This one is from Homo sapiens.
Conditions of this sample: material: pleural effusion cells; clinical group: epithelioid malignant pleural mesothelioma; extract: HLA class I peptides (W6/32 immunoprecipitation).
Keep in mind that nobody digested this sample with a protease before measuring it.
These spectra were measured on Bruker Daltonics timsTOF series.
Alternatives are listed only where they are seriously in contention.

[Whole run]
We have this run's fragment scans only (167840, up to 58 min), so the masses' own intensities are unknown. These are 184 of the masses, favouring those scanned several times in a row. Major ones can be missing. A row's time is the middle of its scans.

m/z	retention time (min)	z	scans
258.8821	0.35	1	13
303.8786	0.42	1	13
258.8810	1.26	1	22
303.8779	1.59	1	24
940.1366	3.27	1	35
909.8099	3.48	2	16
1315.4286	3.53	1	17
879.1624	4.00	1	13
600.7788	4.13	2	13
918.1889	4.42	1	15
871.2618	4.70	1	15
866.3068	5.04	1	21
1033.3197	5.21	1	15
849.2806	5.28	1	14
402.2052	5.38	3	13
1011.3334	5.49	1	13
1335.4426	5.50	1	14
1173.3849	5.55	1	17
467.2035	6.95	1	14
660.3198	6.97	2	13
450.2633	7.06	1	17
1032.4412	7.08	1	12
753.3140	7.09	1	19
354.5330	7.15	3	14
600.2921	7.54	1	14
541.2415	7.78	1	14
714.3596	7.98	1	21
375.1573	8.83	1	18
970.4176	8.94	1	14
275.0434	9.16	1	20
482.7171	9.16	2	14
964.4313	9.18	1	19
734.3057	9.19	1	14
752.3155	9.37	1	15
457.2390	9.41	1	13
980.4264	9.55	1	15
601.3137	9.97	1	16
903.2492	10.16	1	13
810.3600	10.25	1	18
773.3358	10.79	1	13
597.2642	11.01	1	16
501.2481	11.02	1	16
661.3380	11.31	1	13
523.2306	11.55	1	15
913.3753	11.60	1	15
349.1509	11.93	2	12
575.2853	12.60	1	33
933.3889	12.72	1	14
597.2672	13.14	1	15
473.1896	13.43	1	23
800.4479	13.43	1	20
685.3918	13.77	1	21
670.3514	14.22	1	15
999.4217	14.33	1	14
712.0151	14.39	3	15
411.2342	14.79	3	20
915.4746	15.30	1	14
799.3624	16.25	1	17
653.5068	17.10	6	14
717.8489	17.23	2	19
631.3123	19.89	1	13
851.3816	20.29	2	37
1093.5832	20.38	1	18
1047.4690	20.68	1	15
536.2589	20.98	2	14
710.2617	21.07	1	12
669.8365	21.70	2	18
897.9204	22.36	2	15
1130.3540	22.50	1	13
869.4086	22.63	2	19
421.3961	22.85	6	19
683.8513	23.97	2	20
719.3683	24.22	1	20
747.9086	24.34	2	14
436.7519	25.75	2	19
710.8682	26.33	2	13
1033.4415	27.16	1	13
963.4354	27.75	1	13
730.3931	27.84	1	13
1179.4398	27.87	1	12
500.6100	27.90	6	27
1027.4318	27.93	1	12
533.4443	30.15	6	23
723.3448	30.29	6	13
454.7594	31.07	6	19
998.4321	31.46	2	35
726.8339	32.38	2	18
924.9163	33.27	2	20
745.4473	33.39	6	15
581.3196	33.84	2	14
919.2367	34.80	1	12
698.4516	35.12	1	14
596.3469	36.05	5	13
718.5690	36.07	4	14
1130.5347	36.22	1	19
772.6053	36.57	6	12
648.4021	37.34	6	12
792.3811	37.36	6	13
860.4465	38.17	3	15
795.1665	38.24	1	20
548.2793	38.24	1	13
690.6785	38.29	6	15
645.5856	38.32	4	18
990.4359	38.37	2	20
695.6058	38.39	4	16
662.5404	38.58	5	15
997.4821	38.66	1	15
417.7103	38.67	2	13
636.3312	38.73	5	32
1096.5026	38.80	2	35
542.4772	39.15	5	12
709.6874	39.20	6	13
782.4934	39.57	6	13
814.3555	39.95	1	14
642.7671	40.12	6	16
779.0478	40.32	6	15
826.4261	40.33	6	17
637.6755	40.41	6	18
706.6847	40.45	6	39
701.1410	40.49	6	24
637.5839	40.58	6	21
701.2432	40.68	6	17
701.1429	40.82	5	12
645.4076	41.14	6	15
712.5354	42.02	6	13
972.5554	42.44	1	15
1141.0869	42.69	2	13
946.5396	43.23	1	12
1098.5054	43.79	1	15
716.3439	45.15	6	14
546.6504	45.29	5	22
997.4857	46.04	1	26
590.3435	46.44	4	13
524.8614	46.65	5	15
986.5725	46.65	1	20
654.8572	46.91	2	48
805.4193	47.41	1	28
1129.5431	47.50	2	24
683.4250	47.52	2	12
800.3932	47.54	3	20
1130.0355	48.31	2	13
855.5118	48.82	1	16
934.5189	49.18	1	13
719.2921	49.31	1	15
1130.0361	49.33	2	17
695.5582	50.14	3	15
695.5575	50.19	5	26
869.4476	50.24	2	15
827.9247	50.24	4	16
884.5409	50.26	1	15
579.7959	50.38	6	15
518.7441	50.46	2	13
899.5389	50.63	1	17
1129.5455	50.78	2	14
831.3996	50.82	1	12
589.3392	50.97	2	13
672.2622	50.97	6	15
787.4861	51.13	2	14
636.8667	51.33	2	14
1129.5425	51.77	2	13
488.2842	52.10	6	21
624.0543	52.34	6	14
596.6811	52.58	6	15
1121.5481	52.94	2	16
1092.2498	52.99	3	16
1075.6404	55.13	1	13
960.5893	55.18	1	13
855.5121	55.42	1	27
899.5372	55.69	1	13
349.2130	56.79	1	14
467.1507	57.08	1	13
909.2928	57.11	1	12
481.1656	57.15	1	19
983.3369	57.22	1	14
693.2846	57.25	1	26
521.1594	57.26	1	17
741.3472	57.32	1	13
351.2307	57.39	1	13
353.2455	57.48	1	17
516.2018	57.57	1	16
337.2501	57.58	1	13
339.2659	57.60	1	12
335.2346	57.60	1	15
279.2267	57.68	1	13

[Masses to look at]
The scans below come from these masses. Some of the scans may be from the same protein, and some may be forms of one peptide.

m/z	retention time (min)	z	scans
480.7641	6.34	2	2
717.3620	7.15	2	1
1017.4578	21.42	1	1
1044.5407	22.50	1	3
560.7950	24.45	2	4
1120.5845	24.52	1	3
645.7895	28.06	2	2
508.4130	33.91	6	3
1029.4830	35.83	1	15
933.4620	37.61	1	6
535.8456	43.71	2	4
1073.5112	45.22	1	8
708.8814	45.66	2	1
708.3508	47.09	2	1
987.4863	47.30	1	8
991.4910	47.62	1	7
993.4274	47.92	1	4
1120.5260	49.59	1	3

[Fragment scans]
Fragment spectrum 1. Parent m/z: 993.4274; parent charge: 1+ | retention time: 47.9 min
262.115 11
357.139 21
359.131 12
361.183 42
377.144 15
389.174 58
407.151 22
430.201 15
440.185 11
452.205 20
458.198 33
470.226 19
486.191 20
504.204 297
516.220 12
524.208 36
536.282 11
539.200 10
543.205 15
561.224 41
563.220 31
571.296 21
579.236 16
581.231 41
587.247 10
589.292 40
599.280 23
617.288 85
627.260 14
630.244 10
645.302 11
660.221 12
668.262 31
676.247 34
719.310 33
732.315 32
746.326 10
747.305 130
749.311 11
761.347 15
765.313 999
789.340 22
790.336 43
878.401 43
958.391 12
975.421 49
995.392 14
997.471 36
Fragment annotation: {"y2": 262.115, "y3": 377.144, "y4": 524.208, "y5": 581.231, "y6": 668.262, "y7": 765.313, "y8": 878.401, "b5": 470.226, "b6": 617.288, "b7": 732.315, "b8": 789.340, "y3-H2O": 359.131, "y5-H2O": 563.220, "y7-H2O": 747.305, "b5-H2O": 452.205, "b6-H2O": 599.280, "a6": 589.292, "a8": 761.347, "precursor-H2O": 975.421, "internal PSGF": 389.174, "internal SGFD": 407.151, "internal PSGFD": 504.204, "internal PSGFDG": 561.224}
Call: DLPSGFDGW, very strong, 99%
Protein: Protein-glutamine gamma-glutamyltransferase K (TGM1, P22735)

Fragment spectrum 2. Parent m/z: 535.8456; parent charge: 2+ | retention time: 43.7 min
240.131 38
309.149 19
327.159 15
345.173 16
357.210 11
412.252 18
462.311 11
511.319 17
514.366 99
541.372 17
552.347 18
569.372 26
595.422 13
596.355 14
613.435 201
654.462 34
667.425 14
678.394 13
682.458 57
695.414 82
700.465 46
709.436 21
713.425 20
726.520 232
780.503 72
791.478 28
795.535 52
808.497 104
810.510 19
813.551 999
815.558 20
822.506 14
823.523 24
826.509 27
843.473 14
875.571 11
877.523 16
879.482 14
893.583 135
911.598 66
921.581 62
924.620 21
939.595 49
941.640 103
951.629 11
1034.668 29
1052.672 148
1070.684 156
Fragment annotation: {"y4": 514.366, "y5": 613.435, "y6": 726.520, "y7": 813.551, "y8": 941.640, "b3": 345.173, "b6": 713.425, "b6++": 357.210, "b7": 826.509, "b8": 939.595, "y7-H2O": 795.535, "y8-NH3": 924.620, "b2-H2O": 240.131, "b3-H2O": 327.159, "b6-H2O": 695.414, "b7-H2O": 808.497, "b8-H2O": 921.581, "a8": 911.598, "precursor": 1070.684}
Call: EKSLVRLLL, very strong, 99%
Protein: Ribonuclease pancreatic (RNASE1, P07998)

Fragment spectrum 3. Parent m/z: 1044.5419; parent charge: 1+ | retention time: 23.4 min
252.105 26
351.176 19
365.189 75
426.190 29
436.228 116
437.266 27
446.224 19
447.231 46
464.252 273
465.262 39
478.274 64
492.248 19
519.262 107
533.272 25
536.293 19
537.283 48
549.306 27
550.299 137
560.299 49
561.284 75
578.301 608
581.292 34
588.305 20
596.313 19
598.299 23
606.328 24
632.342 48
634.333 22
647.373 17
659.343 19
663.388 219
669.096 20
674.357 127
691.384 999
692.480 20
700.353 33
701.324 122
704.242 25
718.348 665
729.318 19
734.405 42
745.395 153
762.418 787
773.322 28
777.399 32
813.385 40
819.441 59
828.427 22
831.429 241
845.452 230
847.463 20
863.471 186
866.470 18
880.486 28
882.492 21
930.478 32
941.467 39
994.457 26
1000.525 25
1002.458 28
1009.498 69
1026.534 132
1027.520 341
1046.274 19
Fragment annotation: {"y5": 581.292, "y6": 718.348, "y7": 831.429, "y8": 930.478, "b4": 464.252, "b5": 578.301, "b6": 691.384, "b7": 762.418, "b8": 863.471, "y6-NH3": 701.324, "b4-NH3": 447.231, "b5-H2O": 560.299, "b5-NH3": 561.284, "b6-NH3": 674.357, "b7-NH3": 745.395, "b8-H2O": 845.452, "a5": 550.299, "a6": 663.388, "precursor-H2O": 1026.534, "precursor-NH3": 1027.520, "internal HN": 252.105, "internal IHN": 365.189, "internal HNLA": 436.228, "internal IHNL": 478.274, "b4 iso1": 465.262}
Call: NVIHNLATY, very strong, 99%
Protein: ORM1-like protein 2 (ORMDL2, Q53FV1)

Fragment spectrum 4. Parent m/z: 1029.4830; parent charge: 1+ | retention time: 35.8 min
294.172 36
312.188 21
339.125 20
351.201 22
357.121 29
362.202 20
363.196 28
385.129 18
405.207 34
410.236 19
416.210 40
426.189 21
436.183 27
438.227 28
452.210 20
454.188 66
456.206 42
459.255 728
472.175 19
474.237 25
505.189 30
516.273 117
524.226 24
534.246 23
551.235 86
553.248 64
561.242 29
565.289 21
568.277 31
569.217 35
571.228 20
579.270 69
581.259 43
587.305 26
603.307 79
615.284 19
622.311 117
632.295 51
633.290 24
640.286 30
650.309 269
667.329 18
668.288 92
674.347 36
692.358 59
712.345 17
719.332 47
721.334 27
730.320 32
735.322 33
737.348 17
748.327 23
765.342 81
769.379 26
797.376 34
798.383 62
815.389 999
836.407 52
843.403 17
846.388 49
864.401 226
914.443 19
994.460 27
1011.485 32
Fragment annotation: {"y3": 362.202, "y4": 459.255, "y5": 516.273, "y6": 603.307, "y8": 815.389, "y9": 914.443, "b6": 571.228, "b7": 668.288, "b8": 765.342, "b9": 864.401, "y8-H2O": 797.376, "b9-H2O": 846.388, "a7": 640.286, "a8": 737.348, "a9": 836.407, "precursor-H2O": 1011.485, "internal GPPV": 351.201, "internal PDSGP": 454.188, "internal PDSGPP": 551.235}
Call: DVPDSGPPVF, very strong, 99%
Protein: Pleckstrin homology domain-containing family O member 2 (PLEKHO2, Q8TD55)

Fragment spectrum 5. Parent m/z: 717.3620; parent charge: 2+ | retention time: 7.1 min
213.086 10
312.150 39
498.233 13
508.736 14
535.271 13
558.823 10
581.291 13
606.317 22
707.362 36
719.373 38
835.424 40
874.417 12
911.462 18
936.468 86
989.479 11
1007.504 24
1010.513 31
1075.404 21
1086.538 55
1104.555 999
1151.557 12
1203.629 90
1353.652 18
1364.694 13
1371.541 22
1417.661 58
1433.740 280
Fragment annotation: {"y5": 606.317, "y6": 707.362, "y7": 835.424, "y8": 936.468, "y9": 1007.504, "y10": 1104.555, "y11": 1203.629, "y10-H2O": 1086.538, "b2-H2O": 213.086, "b3-H2O": 312.150, "b6-H2O": 581.291}
Call: ETVPATQTQTTTR, very strong, 99%
Protein: Zinc finger protein 64 (ZFP64, Q9NTW7)

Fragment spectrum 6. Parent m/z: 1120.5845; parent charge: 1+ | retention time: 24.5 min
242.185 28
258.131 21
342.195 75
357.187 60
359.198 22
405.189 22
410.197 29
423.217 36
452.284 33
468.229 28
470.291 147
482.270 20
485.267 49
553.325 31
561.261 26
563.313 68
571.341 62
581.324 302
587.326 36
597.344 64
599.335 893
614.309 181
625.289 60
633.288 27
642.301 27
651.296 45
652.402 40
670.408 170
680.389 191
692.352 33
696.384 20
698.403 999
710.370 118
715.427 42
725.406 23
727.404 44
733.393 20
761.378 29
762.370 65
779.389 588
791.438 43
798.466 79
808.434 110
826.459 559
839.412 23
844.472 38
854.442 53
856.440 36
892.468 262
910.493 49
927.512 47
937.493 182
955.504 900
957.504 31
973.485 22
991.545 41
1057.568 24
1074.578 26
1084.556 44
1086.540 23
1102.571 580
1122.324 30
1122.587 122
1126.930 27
Fragment annotation: {"y5": 651.296, "y6": 779.389, "y7": 892.468, "y8": 991.545, "b3": 342.195, "b4": 470.291, "b5": 599.335, "b6": 698.403, "b7": 826.459, "b8": 955.504, "y5-H2O": 633.288, "y6-H2O": 761.378, "y6-NH3": 762.370, "b4-H2O": 452.284, "b5-H2O": 581.324, "b6-H2O": 680.389, "b8-H2O": 937.493, "a5": 571.341, "a6": 670.408, "a7": 798.466, "a8": 927.512, "precursor-H2O": 1102.571, "internal IK": 242.185, "internal KEVQ": 485.267}
Call: EVIKEVQEF, very strong, 99%
Protein: CD9 antigen (CD9, P21926)

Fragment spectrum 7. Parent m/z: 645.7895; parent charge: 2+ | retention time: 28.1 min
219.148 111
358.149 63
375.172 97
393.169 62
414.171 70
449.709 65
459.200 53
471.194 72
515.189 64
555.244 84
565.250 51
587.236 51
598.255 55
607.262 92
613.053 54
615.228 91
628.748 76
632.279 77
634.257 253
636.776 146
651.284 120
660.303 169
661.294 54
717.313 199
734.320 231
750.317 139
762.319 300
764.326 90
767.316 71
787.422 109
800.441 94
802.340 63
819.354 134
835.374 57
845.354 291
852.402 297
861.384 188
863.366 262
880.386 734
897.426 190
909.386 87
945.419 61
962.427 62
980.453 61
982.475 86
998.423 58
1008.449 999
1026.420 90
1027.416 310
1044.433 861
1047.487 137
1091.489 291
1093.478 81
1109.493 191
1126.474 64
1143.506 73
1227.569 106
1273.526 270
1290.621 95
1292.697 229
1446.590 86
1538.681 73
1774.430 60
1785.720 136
Fragment annotation: {"y8": 1044.433, "y9": 1143.506, "b5": 660.303, "b6": 717.313, "b7": 880.386, "b8": 1008.449, "b9": 1109.493, "b9++": 555.244, "y3-H2O": 393.169, "y6-H2O": 750.317, "y8-H2O": 1026.420, "y8-NH3": 1027.416, "y9-NH3": 1126.474, "b9-H2O": 1091.489, "a2": 219.148, "a7": 852.402, "a8": 980.453, "precursor-H2O++": 636.776, "internal HGY": 358.149, "internal FEH": 414.171, "internal FEHG": 471.194}
Call: FVFEHGYQTY, very strong, 99%
Protein: Zinc finger protein 64 (ZFP64, Q9NTW7)

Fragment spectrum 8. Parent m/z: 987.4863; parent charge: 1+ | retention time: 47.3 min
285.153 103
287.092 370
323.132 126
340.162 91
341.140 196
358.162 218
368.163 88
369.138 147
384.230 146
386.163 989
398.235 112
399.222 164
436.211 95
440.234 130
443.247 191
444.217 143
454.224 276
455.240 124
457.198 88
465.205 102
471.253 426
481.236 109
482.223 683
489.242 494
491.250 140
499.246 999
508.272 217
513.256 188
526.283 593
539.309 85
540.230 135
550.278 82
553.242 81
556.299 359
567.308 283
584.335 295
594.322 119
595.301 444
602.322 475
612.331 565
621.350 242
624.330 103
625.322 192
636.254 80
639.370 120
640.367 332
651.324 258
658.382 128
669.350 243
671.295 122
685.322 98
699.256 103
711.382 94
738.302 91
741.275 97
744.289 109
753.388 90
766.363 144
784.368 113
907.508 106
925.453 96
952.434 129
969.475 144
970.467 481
Fragment annotation: {"y4": 489.242, "y5": 602.322, "b3": 287.092, "b4": 386.163, "b5": 499.246, "b6": 612.331, "b7": 669.350, "b4-NH3": 369.138, "b5-H2O": 481.236, "b5-NH3": 482.223, "b6-H2O": 594.322, "b6-NH3": 595.301, "b8-NH3": 766.363, "a5": 471.253, "a6": 584.335, "precursor-H2O": 969.475, "precursor-NH3": 970.467, "internal IGN": 285.153, "internal LIGN": 398.235}
Call: DNGVLIGNW, very strong, 99%
Protein: Protein-glutamine gamma-glutamyltransferase K (TGM1, P22735)

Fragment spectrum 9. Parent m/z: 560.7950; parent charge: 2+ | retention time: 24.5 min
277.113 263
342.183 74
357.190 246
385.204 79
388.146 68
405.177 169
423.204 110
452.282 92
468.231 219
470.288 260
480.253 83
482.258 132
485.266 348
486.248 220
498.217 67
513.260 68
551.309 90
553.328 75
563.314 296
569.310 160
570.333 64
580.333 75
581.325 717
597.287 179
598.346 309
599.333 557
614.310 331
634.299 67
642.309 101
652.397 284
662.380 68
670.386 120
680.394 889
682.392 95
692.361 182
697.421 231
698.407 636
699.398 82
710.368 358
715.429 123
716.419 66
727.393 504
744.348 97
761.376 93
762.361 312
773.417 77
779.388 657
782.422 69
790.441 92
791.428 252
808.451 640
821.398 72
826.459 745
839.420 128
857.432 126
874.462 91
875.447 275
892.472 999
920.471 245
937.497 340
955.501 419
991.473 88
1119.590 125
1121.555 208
The same neutral mass as scan 6, in a different charge state and at about the same time. Recurring here: that scan's b4, b5, b6, b7, b8, y6 and y7.
Fragment annotation: {"y6": 779.388, "y7": 892.472, "b4": 470.288, "b5": 599.333, "b6": 698.407, "b7": 826.459, "b8": 955.501, "y2-H2O": 277.113, "y3-H2O": 405.177, "y6-H2O": 761.376, "y6-NH3": 762.361, "y7-H2O": 874.462, "y7-NH3": 875.447, "b4-H2O": 452.282, "b5-H2O": 581.325, "b6-H2O": 680.394, "b7-H2O": 808.451, "b8-H2O": 937.497, "internal KEVQ": 485.266}
Call: EVIKEVQEF, very strong, 99%
Protein: CD9 antigen (CD9, P21926)

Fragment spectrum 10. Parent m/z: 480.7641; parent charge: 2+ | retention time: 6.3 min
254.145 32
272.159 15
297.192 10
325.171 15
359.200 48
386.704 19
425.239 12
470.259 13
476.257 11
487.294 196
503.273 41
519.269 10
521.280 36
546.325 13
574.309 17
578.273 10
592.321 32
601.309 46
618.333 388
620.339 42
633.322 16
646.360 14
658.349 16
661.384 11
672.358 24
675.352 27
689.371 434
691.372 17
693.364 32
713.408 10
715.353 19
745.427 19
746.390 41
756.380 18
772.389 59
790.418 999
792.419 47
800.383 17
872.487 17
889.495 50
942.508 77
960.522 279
Fragment annotation: {"y3": 359.200, "y4": 487.294, "y5": 618.333, "y7": 790.418, "y8": 889.495, "b3": 272.159, "b7": 689.371, "y5-NH3": 601.309, "y7-H2O++": 386.704, "b3-H2O": 254.145, "precursor": 960.522, "internal MKSR": 503.273}
Call: AVTAMKSRP, very strong, 99%
Protein: HIG1 domain family member 2A, mitochondrial (HIGD2A, Q9BW72)

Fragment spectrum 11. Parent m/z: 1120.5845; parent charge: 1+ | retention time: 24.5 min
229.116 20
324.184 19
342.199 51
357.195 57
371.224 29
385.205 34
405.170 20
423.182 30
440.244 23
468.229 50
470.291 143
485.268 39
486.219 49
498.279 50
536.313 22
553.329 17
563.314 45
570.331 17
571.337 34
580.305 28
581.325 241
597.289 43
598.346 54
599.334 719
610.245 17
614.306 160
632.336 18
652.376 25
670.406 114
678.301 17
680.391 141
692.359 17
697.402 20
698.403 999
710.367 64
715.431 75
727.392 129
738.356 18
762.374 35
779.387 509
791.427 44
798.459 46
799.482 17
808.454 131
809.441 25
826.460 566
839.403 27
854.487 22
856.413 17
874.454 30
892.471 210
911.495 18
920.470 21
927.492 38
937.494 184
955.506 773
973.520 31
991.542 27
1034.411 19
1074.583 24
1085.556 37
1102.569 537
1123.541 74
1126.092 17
Same precursor as scan 6 and at about the same time. Recurring here: scan 6's b4, b5, b6, b7, b8, y6, y7 and y8.
Fragment annotation: {"y3": 423.182, "y6": 779.387, "y7": 892.471, "y8": 991.542, "b2": 229.116, "b3": 342.199, "b4": 470.291, "b5": 599.334, "b6": 698.403, "b7": 826.460, "b8": 955.506, "y3-H2O": 405.170, "y7-H2O": 874.454, "y8-H2O": 973.520, "b5-H2O": 581.325, "b6-H2O": 680.391, "b7-H2O": 808.454, "b7-NH3": 809.441, "b8-H2O": 937.494, "a5": 571.337, "a6": 670.406, "a7": 798.459, "precursor-H2O": 1102.569, "internal IKE": 371.224, "internal KEVQ": 485.268, "internal EVQE": 486.219}
Call: EVIKEVQEF, very strong, 99%
Protein: CD9 antigen (CD9, P21926)

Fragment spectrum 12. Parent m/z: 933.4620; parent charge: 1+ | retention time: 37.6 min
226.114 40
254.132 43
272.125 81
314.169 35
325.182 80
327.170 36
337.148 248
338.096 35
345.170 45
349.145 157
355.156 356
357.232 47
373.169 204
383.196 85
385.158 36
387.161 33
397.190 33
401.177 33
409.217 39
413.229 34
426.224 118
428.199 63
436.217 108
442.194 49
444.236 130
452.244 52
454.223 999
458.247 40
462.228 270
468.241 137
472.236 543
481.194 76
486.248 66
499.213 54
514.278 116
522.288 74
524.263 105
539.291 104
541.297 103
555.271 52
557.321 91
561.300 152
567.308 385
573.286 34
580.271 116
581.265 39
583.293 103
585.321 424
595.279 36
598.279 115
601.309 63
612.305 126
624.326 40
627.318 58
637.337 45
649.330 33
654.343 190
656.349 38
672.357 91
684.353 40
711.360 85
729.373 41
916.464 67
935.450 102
Fragment annotation: {"y3": 349.145, "y4": 462.228, "y5": 561.300, "b3": 272.125, "b4": 373.169, "b5": 472.236, "b6": 585.321, "b7": 672.357, "b8": 729.373, "b4-H2O": 355.156, "b5-H2O": 454.223, "b6-H2O": 567.308, "b7-H2O": 654.343, "b8-H2O": 711.360, "a4": 345.170, "a5": 444.236, "a6": 557.321}
Call: EAATVISGW, very strong, 99%
Protein: C2 domain-containing protein 5 (C2CD5, Q86YS7)

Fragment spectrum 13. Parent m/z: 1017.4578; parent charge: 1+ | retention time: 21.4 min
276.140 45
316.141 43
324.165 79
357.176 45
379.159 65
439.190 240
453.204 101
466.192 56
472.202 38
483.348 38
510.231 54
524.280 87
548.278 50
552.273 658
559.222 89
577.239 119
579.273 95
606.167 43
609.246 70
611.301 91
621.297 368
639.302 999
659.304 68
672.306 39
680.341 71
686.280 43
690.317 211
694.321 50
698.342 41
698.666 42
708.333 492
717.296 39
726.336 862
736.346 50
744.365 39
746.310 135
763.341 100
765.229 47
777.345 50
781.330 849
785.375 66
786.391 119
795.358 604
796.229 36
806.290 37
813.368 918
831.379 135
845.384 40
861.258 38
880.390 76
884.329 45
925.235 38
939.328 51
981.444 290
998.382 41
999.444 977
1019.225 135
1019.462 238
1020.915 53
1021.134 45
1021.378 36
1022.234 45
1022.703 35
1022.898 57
Fragment annotation: {"y3": 379.159, "y4": 466.192, "y5": 579.273, "y7": 781.330, "y8": 880.390, "b3": 324.165, "b4": 439.190, "b5": 552.273, "b6": 639.302, "b7": 726.336, "b8": 813.368, "b6-H2O": 621.297, "b8-H2O": 795.358, "a5": 524.280, "a6": 611.301, "a7": 698.342, "a8": 785.375, "precursor-H2O": 999.444}
Call: HVSDLSSSW, very strong, 99%
Protein: [F-actin]-monooxygenase MICAL1 (MICAL1, Q8TDZ2)

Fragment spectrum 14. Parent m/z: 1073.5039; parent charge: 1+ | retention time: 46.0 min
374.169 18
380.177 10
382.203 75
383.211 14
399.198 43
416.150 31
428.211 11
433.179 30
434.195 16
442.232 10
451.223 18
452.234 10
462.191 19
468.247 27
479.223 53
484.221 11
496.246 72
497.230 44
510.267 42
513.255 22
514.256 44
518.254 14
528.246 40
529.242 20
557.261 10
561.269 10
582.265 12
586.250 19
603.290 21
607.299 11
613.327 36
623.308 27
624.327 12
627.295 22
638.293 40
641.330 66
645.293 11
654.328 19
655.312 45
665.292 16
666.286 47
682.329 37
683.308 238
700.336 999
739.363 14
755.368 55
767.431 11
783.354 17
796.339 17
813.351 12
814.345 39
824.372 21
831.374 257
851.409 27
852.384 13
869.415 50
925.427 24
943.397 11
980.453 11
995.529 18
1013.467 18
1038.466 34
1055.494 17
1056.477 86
Fragment annotation: {"y3": 433.179, "y5": 603.290, "y6": 700.336, "y7": 831.374, "b3": 374.169, "b5": 528.246, "b6": 641.330, "b7": 755.368, "b8": 869.415, "y4-NH3": 529.242, "y5-NH3": 586.250, "y6-NH3": 683.308, "y7-NH3": 814.345, "b6-H2O": 623.308, "b8-H2O": 851.409, "b8-NH3": 852.384, "a6": 613.327, "precursor-H2O": 1055.494, "precursor-NH3": 1056.477, "internal PGIN": 382.203, "internal IMPG": 399.198, "internal PGINN": 496.246, "internal PGIN iso1": 383.211}
Call: EIMPGINNW, very strong, 99%
Protein: C2 domain-containing protein 5 (C2CD5, Q86YS7)

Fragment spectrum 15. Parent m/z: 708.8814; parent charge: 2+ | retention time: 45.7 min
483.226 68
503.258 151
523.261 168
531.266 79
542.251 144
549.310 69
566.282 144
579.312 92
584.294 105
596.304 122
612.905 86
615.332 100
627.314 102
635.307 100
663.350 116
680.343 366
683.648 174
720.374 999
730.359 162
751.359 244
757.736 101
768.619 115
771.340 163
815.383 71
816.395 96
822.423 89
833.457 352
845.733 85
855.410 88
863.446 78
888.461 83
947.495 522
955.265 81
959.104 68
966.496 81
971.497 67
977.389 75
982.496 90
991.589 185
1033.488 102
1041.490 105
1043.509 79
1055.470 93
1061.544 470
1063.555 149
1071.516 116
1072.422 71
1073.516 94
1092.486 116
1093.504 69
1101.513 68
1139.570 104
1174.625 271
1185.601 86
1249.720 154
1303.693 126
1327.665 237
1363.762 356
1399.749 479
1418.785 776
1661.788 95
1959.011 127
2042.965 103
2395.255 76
Fragment annotation: {"y4": 549.310, "y5": 663.350, "y6": 720.374, "y7": 833.457, "y8": 947.495, "y9": 1061.544, "y9++": 531.266, "y10": 1174.625, "b5": 584.294, "y10-NH3++": 579.312, "b5-H2O": 566.282, "b6-NH3": 680.343}
Call: ELLNNLGNFINR, very strong, 99%
Protein: Methionine--tRNA ligase, cytoplasmic (MARS1, P56192)

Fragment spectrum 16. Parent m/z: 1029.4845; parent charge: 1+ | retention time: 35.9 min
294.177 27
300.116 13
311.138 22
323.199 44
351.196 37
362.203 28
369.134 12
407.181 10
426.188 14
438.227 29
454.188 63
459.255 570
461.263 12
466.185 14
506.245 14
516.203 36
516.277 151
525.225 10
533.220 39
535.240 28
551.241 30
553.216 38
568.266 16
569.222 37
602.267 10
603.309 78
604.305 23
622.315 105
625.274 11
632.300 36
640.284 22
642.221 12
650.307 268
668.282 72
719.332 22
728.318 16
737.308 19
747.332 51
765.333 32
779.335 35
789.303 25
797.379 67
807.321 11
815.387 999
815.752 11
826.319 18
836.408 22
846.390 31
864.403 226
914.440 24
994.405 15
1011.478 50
Same precursor as scan 4 and at about the same time. Recurring here: that scan's b8, b9, y3, y4, y5, y6, y8 and y9.
Fragment annotation: {"y3": 362.203, "y4": 459.255, "y5": 516.277, "y6": 603.309, "y8": 815.387, "y9": 914.440, "b7": 668.282, "b8": 765.333, "b9": 864.403, "y8-H2O": 797.379, "b6-H2O": 553.216, "b8-H2O": 747.332, "b9-H2O": 846.390, "a7": 640.284, "a9": 836.408, "precursor-H2O": 1011.478, "internal PPV": 294.177, "internal PDS": 300.116, "internal GPPV": 351.196, "internal PDSGP": 454.188, "internal PDSGPP": 551.241, "y6 iso1": 604.305}
Call: DVPDSGPPVF, very strong, 99%
Protein: Pleckstrin homology domain-containing family O member 2 (PLEKHO2, Q8TD55)

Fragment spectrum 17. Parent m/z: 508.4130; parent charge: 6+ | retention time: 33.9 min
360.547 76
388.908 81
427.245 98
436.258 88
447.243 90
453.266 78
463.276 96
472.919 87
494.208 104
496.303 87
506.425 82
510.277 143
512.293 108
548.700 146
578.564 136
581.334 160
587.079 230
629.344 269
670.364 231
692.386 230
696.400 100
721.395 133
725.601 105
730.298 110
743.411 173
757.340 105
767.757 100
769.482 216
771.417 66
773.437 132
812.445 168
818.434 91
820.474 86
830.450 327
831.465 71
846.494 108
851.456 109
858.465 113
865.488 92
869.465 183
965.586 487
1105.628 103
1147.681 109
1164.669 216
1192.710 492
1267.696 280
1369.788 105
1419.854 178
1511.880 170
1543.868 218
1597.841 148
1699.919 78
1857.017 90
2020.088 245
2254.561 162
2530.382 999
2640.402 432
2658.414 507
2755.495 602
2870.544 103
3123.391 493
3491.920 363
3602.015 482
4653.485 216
Fragment annotation: no assignments
Call: no reliable match

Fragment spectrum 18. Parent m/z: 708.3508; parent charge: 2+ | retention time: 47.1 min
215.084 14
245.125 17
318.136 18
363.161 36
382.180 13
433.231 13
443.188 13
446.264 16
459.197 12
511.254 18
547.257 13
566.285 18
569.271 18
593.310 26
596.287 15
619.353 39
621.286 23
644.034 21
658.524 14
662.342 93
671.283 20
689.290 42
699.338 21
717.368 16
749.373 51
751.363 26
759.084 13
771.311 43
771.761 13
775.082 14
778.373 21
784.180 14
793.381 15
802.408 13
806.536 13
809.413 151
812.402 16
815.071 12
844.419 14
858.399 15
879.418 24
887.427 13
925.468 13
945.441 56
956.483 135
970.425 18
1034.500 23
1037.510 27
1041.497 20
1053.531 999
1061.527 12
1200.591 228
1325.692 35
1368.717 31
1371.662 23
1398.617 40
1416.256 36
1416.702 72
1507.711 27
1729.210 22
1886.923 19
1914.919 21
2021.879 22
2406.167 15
Fragment annotation: {"y4": 446.264, "y6": 662.342, "y7": 809.413, "y8": 956.483, "y9": 1053.531, "y10": 1200.591, "b3": 363.161, "b8": 970.425, "b4-NH3": 443.188, "precursor-H2O++": 699.338, "internal FP": 245.125, "internal FFS": 382.180}
Call: NTFPFFSEGITR, very strong, 98%
Protein: TBC1 domain family member 2A (TBC1D2, Q9BYX2)

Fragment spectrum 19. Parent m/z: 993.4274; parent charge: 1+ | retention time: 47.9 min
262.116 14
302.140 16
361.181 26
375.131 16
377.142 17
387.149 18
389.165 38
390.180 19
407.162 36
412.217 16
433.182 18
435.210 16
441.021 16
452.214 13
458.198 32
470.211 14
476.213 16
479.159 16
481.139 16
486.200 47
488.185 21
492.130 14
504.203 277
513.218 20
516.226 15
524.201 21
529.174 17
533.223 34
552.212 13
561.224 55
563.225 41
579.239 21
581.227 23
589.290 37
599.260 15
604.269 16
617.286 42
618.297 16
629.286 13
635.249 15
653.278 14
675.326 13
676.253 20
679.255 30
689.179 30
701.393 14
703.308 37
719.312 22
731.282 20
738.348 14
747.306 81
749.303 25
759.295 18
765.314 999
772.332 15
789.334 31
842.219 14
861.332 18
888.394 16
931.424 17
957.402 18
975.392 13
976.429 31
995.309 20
The same precursor as scan 1 and at about the same time. The peaks in common include scan 1's b6, b8, y2, y3, y4, y5 and y7.
Fragment annotation: {"y2": 262.116, "y3": 377.142, "y4": 524.201, "y5": 581.227, "y7": 765.314, "b6": 617.286, "b8": 789.334, "y5-H2O": 563.225, "y7-H2O": 747.306, "b5-H2O": 452.214, "a6": 589.290, "internal PSGFD": 504.203, "internal PSGFDG": 561.224, "b6 iso1": 618.297}
Call: DLPSGFDGW, very strong, 99%
Protein: Protein-glutamine gamma-glutamyltransferase K (TGM1, P22735)

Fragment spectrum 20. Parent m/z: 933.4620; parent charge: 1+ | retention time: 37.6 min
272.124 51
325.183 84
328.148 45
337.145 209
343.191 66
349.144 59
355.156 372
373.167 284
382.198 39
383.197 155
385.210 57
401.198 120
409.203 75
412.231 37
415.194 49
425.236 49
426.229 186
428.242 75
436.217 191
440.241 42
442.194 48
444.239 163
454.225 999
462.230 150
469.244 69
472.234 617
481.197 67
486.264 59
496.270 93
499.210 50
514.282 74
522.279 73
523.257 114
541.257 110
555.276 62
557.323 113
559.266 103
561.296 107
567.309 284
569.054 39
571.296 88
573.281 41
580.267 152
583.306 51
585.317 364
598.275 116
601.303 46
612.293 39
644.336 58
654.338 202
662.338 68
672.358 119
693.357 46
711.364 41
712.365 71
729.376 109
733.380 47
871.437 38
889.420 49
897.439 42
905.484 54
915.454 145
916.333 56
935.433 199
The same precursor as scan 12 and at about the same time. Shared peaks include scan 12's b4, b5, b6, b7, b8, y3, y4 and y5.
Fragment annotation: {"y3": 349.144, "y4": 462.230, "y5": 561.296, "y6": 662.338, "y7": 733.380, "b3": 272.124, "b4": 373.167, "b5": 472.234, "b6": 585.317, "b7": 672.358, "b8": 729.376, "y6-H2O": 644.336, "b4-H2O": 355.156, "b5-H2O": 454.225, "b6-H2O": 567.309, "b7-H2O": 654.338, "b8-H2O": 711.364, "a5": 444.239, "a6": 557.323, "precursor-H2O": 915.454, "internal AATV": 343.191}
Call: EAATVISGW, very strong, 99%
Protein: C2 domain-containing protein 5 (C2CD5, Q86YS7)

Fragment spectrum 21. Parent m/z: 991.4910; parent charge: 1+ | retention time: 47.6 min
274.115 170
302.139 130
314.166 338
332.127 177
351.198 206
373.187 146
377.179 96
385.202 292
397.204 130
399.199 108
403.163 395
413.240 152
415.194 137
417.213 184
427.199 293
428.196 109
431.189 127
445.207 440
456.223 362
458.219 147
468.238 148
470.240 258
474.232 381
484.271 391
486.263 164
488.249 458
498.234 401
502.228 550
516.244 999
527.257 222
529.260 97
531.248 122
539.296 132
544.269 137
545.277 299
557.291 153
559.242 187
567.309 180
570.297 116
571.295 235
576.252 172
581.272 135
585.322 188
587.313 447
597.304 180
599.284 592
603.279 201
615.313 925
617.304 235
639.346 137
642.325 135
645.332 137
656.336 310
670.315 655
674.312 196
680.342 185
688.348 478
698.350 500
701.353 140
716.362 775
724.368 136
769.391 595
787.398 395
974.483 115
Fragment annotation: {"y3": 377.179, "b3": 314.166, "b4": 445.207, "b5": 516.244, "b6": 615.313, "b7": 716.362, "b8": 787.398, "b4-H2O": 427.199, "b5-H2O": 498.234, "b6-H2O": 597.304, "b7-H2O": 698.350, "b8-H2O": 769.391, "a4": 417.213, "a5": 488.249, "a6": 587.313, "internal AMA": 274.115, "internal AMAV": 373.187, "b4-H2O iso1": 428.196}
Call: EIAMAVTAW, very strong, 99%
Protein: Methionine--tRNA ligase, cytoplasmic (MARS1, P56192)

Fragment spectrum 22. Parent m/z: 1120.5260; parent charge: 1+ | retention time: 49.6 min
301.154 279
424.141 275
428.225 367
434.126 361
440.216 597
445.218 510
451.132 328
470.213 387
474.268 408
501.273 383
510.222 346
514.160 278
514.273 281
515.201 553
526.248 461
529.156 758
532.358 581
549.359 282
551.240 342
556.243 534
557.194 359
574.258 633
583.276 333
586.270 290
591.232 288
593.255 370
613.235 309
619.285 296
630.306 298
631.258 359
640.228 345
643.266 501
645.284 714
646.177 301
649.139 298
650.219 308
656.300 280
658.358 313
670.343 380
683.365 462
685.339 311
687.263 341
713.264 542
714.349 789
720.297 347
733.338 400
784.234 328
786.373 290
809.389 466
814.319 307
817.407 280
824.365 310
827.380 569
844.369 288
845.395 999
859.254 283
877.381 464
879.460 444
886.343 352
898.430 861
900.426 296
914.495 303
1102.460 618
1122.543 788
Fragment annotation: {"b5": 574.258, "b6": 645.284, "b8": 845.395, "b5-H2O": 556.243, "b8-H2O": 827.380, "b9-H2O": 898.430, "a8": 817.407}
Call: EEIAMAVTAW, strong, 90%
Protein: Methionine--tRNA ligase, cytoplasmic (MARS1, P56192)

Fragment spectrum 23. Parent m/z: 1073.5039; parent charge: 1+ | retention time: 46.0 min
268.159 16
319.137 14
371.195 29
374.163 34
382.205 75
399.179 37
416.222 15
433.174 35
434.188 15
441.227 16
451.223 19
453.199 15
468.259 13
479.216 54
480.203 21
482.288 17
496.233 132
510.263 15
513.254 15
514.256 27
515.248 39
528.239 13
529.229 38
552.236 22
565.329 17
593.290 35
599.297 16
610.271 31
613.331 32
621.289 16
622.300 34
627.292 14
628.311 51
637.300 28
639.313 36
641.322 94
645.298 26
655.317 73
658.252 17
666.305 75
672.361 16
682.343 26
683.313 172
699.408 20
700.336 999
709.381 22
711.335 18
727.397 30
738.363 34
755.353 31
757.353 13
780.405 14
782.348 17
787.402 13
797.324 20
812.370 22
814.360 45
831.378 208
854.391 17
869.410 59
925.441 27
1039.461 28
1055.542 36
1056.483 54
Same precursor as scan 14 and at about the same time. The peaks in common include that scan's b3, b5, b6, b7, b8, y3, y6 and y7.
Fragment annotation: {"y2": 319.137, "y3": 433.174, "y6": 700.336, "y7": 831.378, "b3": 374.163, "b5": 528.239, "b6": 641.322, "b7": 755.353, "b8": 869.410, "y4-NH3": 529.229, "y6-NH3": 683.313, "y7-NH3": 814.360, "b4-H2O": 453.199, "b7-NH3": 738.363, "a6": 613.331, "precursor-NH3": 1056.483, "internal PGI": 268.159, "internal PGIN": 382.205}
Call: EIMPGINNW, very strong, 99%
Protein: C2 domain-containing protein 5 (C2CD5, Q86YS7)

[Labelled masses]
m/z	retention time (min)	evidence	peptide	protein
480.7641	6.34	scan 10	AVTAMKSRP	HIGD2A
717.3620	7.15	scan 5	ETVPATQTQTTTR	ZFP64
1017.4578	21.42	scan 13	HVSDLSSSW	MICAL1
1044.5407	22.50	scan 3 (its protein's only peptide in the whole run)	NVIHNLATY	ORMDL2 (rests on one peptide)
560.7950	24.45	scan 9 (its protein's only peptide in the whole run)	EVIKEVQEF	CD9 (rests on one peptide)
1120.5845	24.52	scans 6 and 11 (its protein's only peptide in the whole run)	EVIKEVQEF	CD9 (rests on one peptide)
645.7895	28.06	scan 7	FVFEHGYQTY	ZFP64
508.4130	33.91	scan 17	unknown	-
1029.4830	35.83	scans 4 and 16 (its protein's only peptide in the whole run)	DVPDSGPPVF	PLEKHO2 (rests on one peptide)
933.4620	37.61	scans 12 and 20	EAATVISGW	C2CD5
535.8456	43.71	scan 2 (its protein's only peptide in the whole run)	EKSLVRLLL	RNASE1 (rests on one peptide)
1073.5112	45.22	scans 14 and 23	EIMPGINNW	C2CD5
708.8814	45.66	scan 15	ELLNNLGNFINR	MARS1
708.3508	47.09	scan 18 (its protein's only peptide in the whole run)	NTFPFFSEGITR	TBC1D2 (rests on one peptide)
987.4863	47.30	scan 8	DNGVLIGNW	TGM1
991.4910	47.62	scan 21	EIAMAVTAW	MARS1
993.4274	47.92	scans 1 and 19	DLPSGFDGW	TGM1
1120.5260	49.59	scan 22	EEIAMAVTAW	MARS1

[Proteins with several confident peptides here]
- Scans 1, 8 and 19: 2 peptides of Protein-glutamine gamma-glutamyltransferase K (TGM1, P22735). These scans cover residues 334-342 and 447-455 of its 817 residues.
- Scans 5 and 7: 2 peptides of Zinc finger protein 64 (ZFP64, Q9NTW7). These scans cover residues 73-85 and 101-110 of its 645 residues.
- Scans 12, 14, 20 and 23: 2 peptides of C2 domain-containing protein 5 (C2CD5, Q86YS7). These scans cover residues 100-108 and 710-718 of its 1000 residues.
- Scans 15, 21 and 22: 3 peptides of Methionine--tRNA ligase, cytoplasmic (MARS1, P56192). These scans cover residues 231-240 and 645-656 of its 900 residues.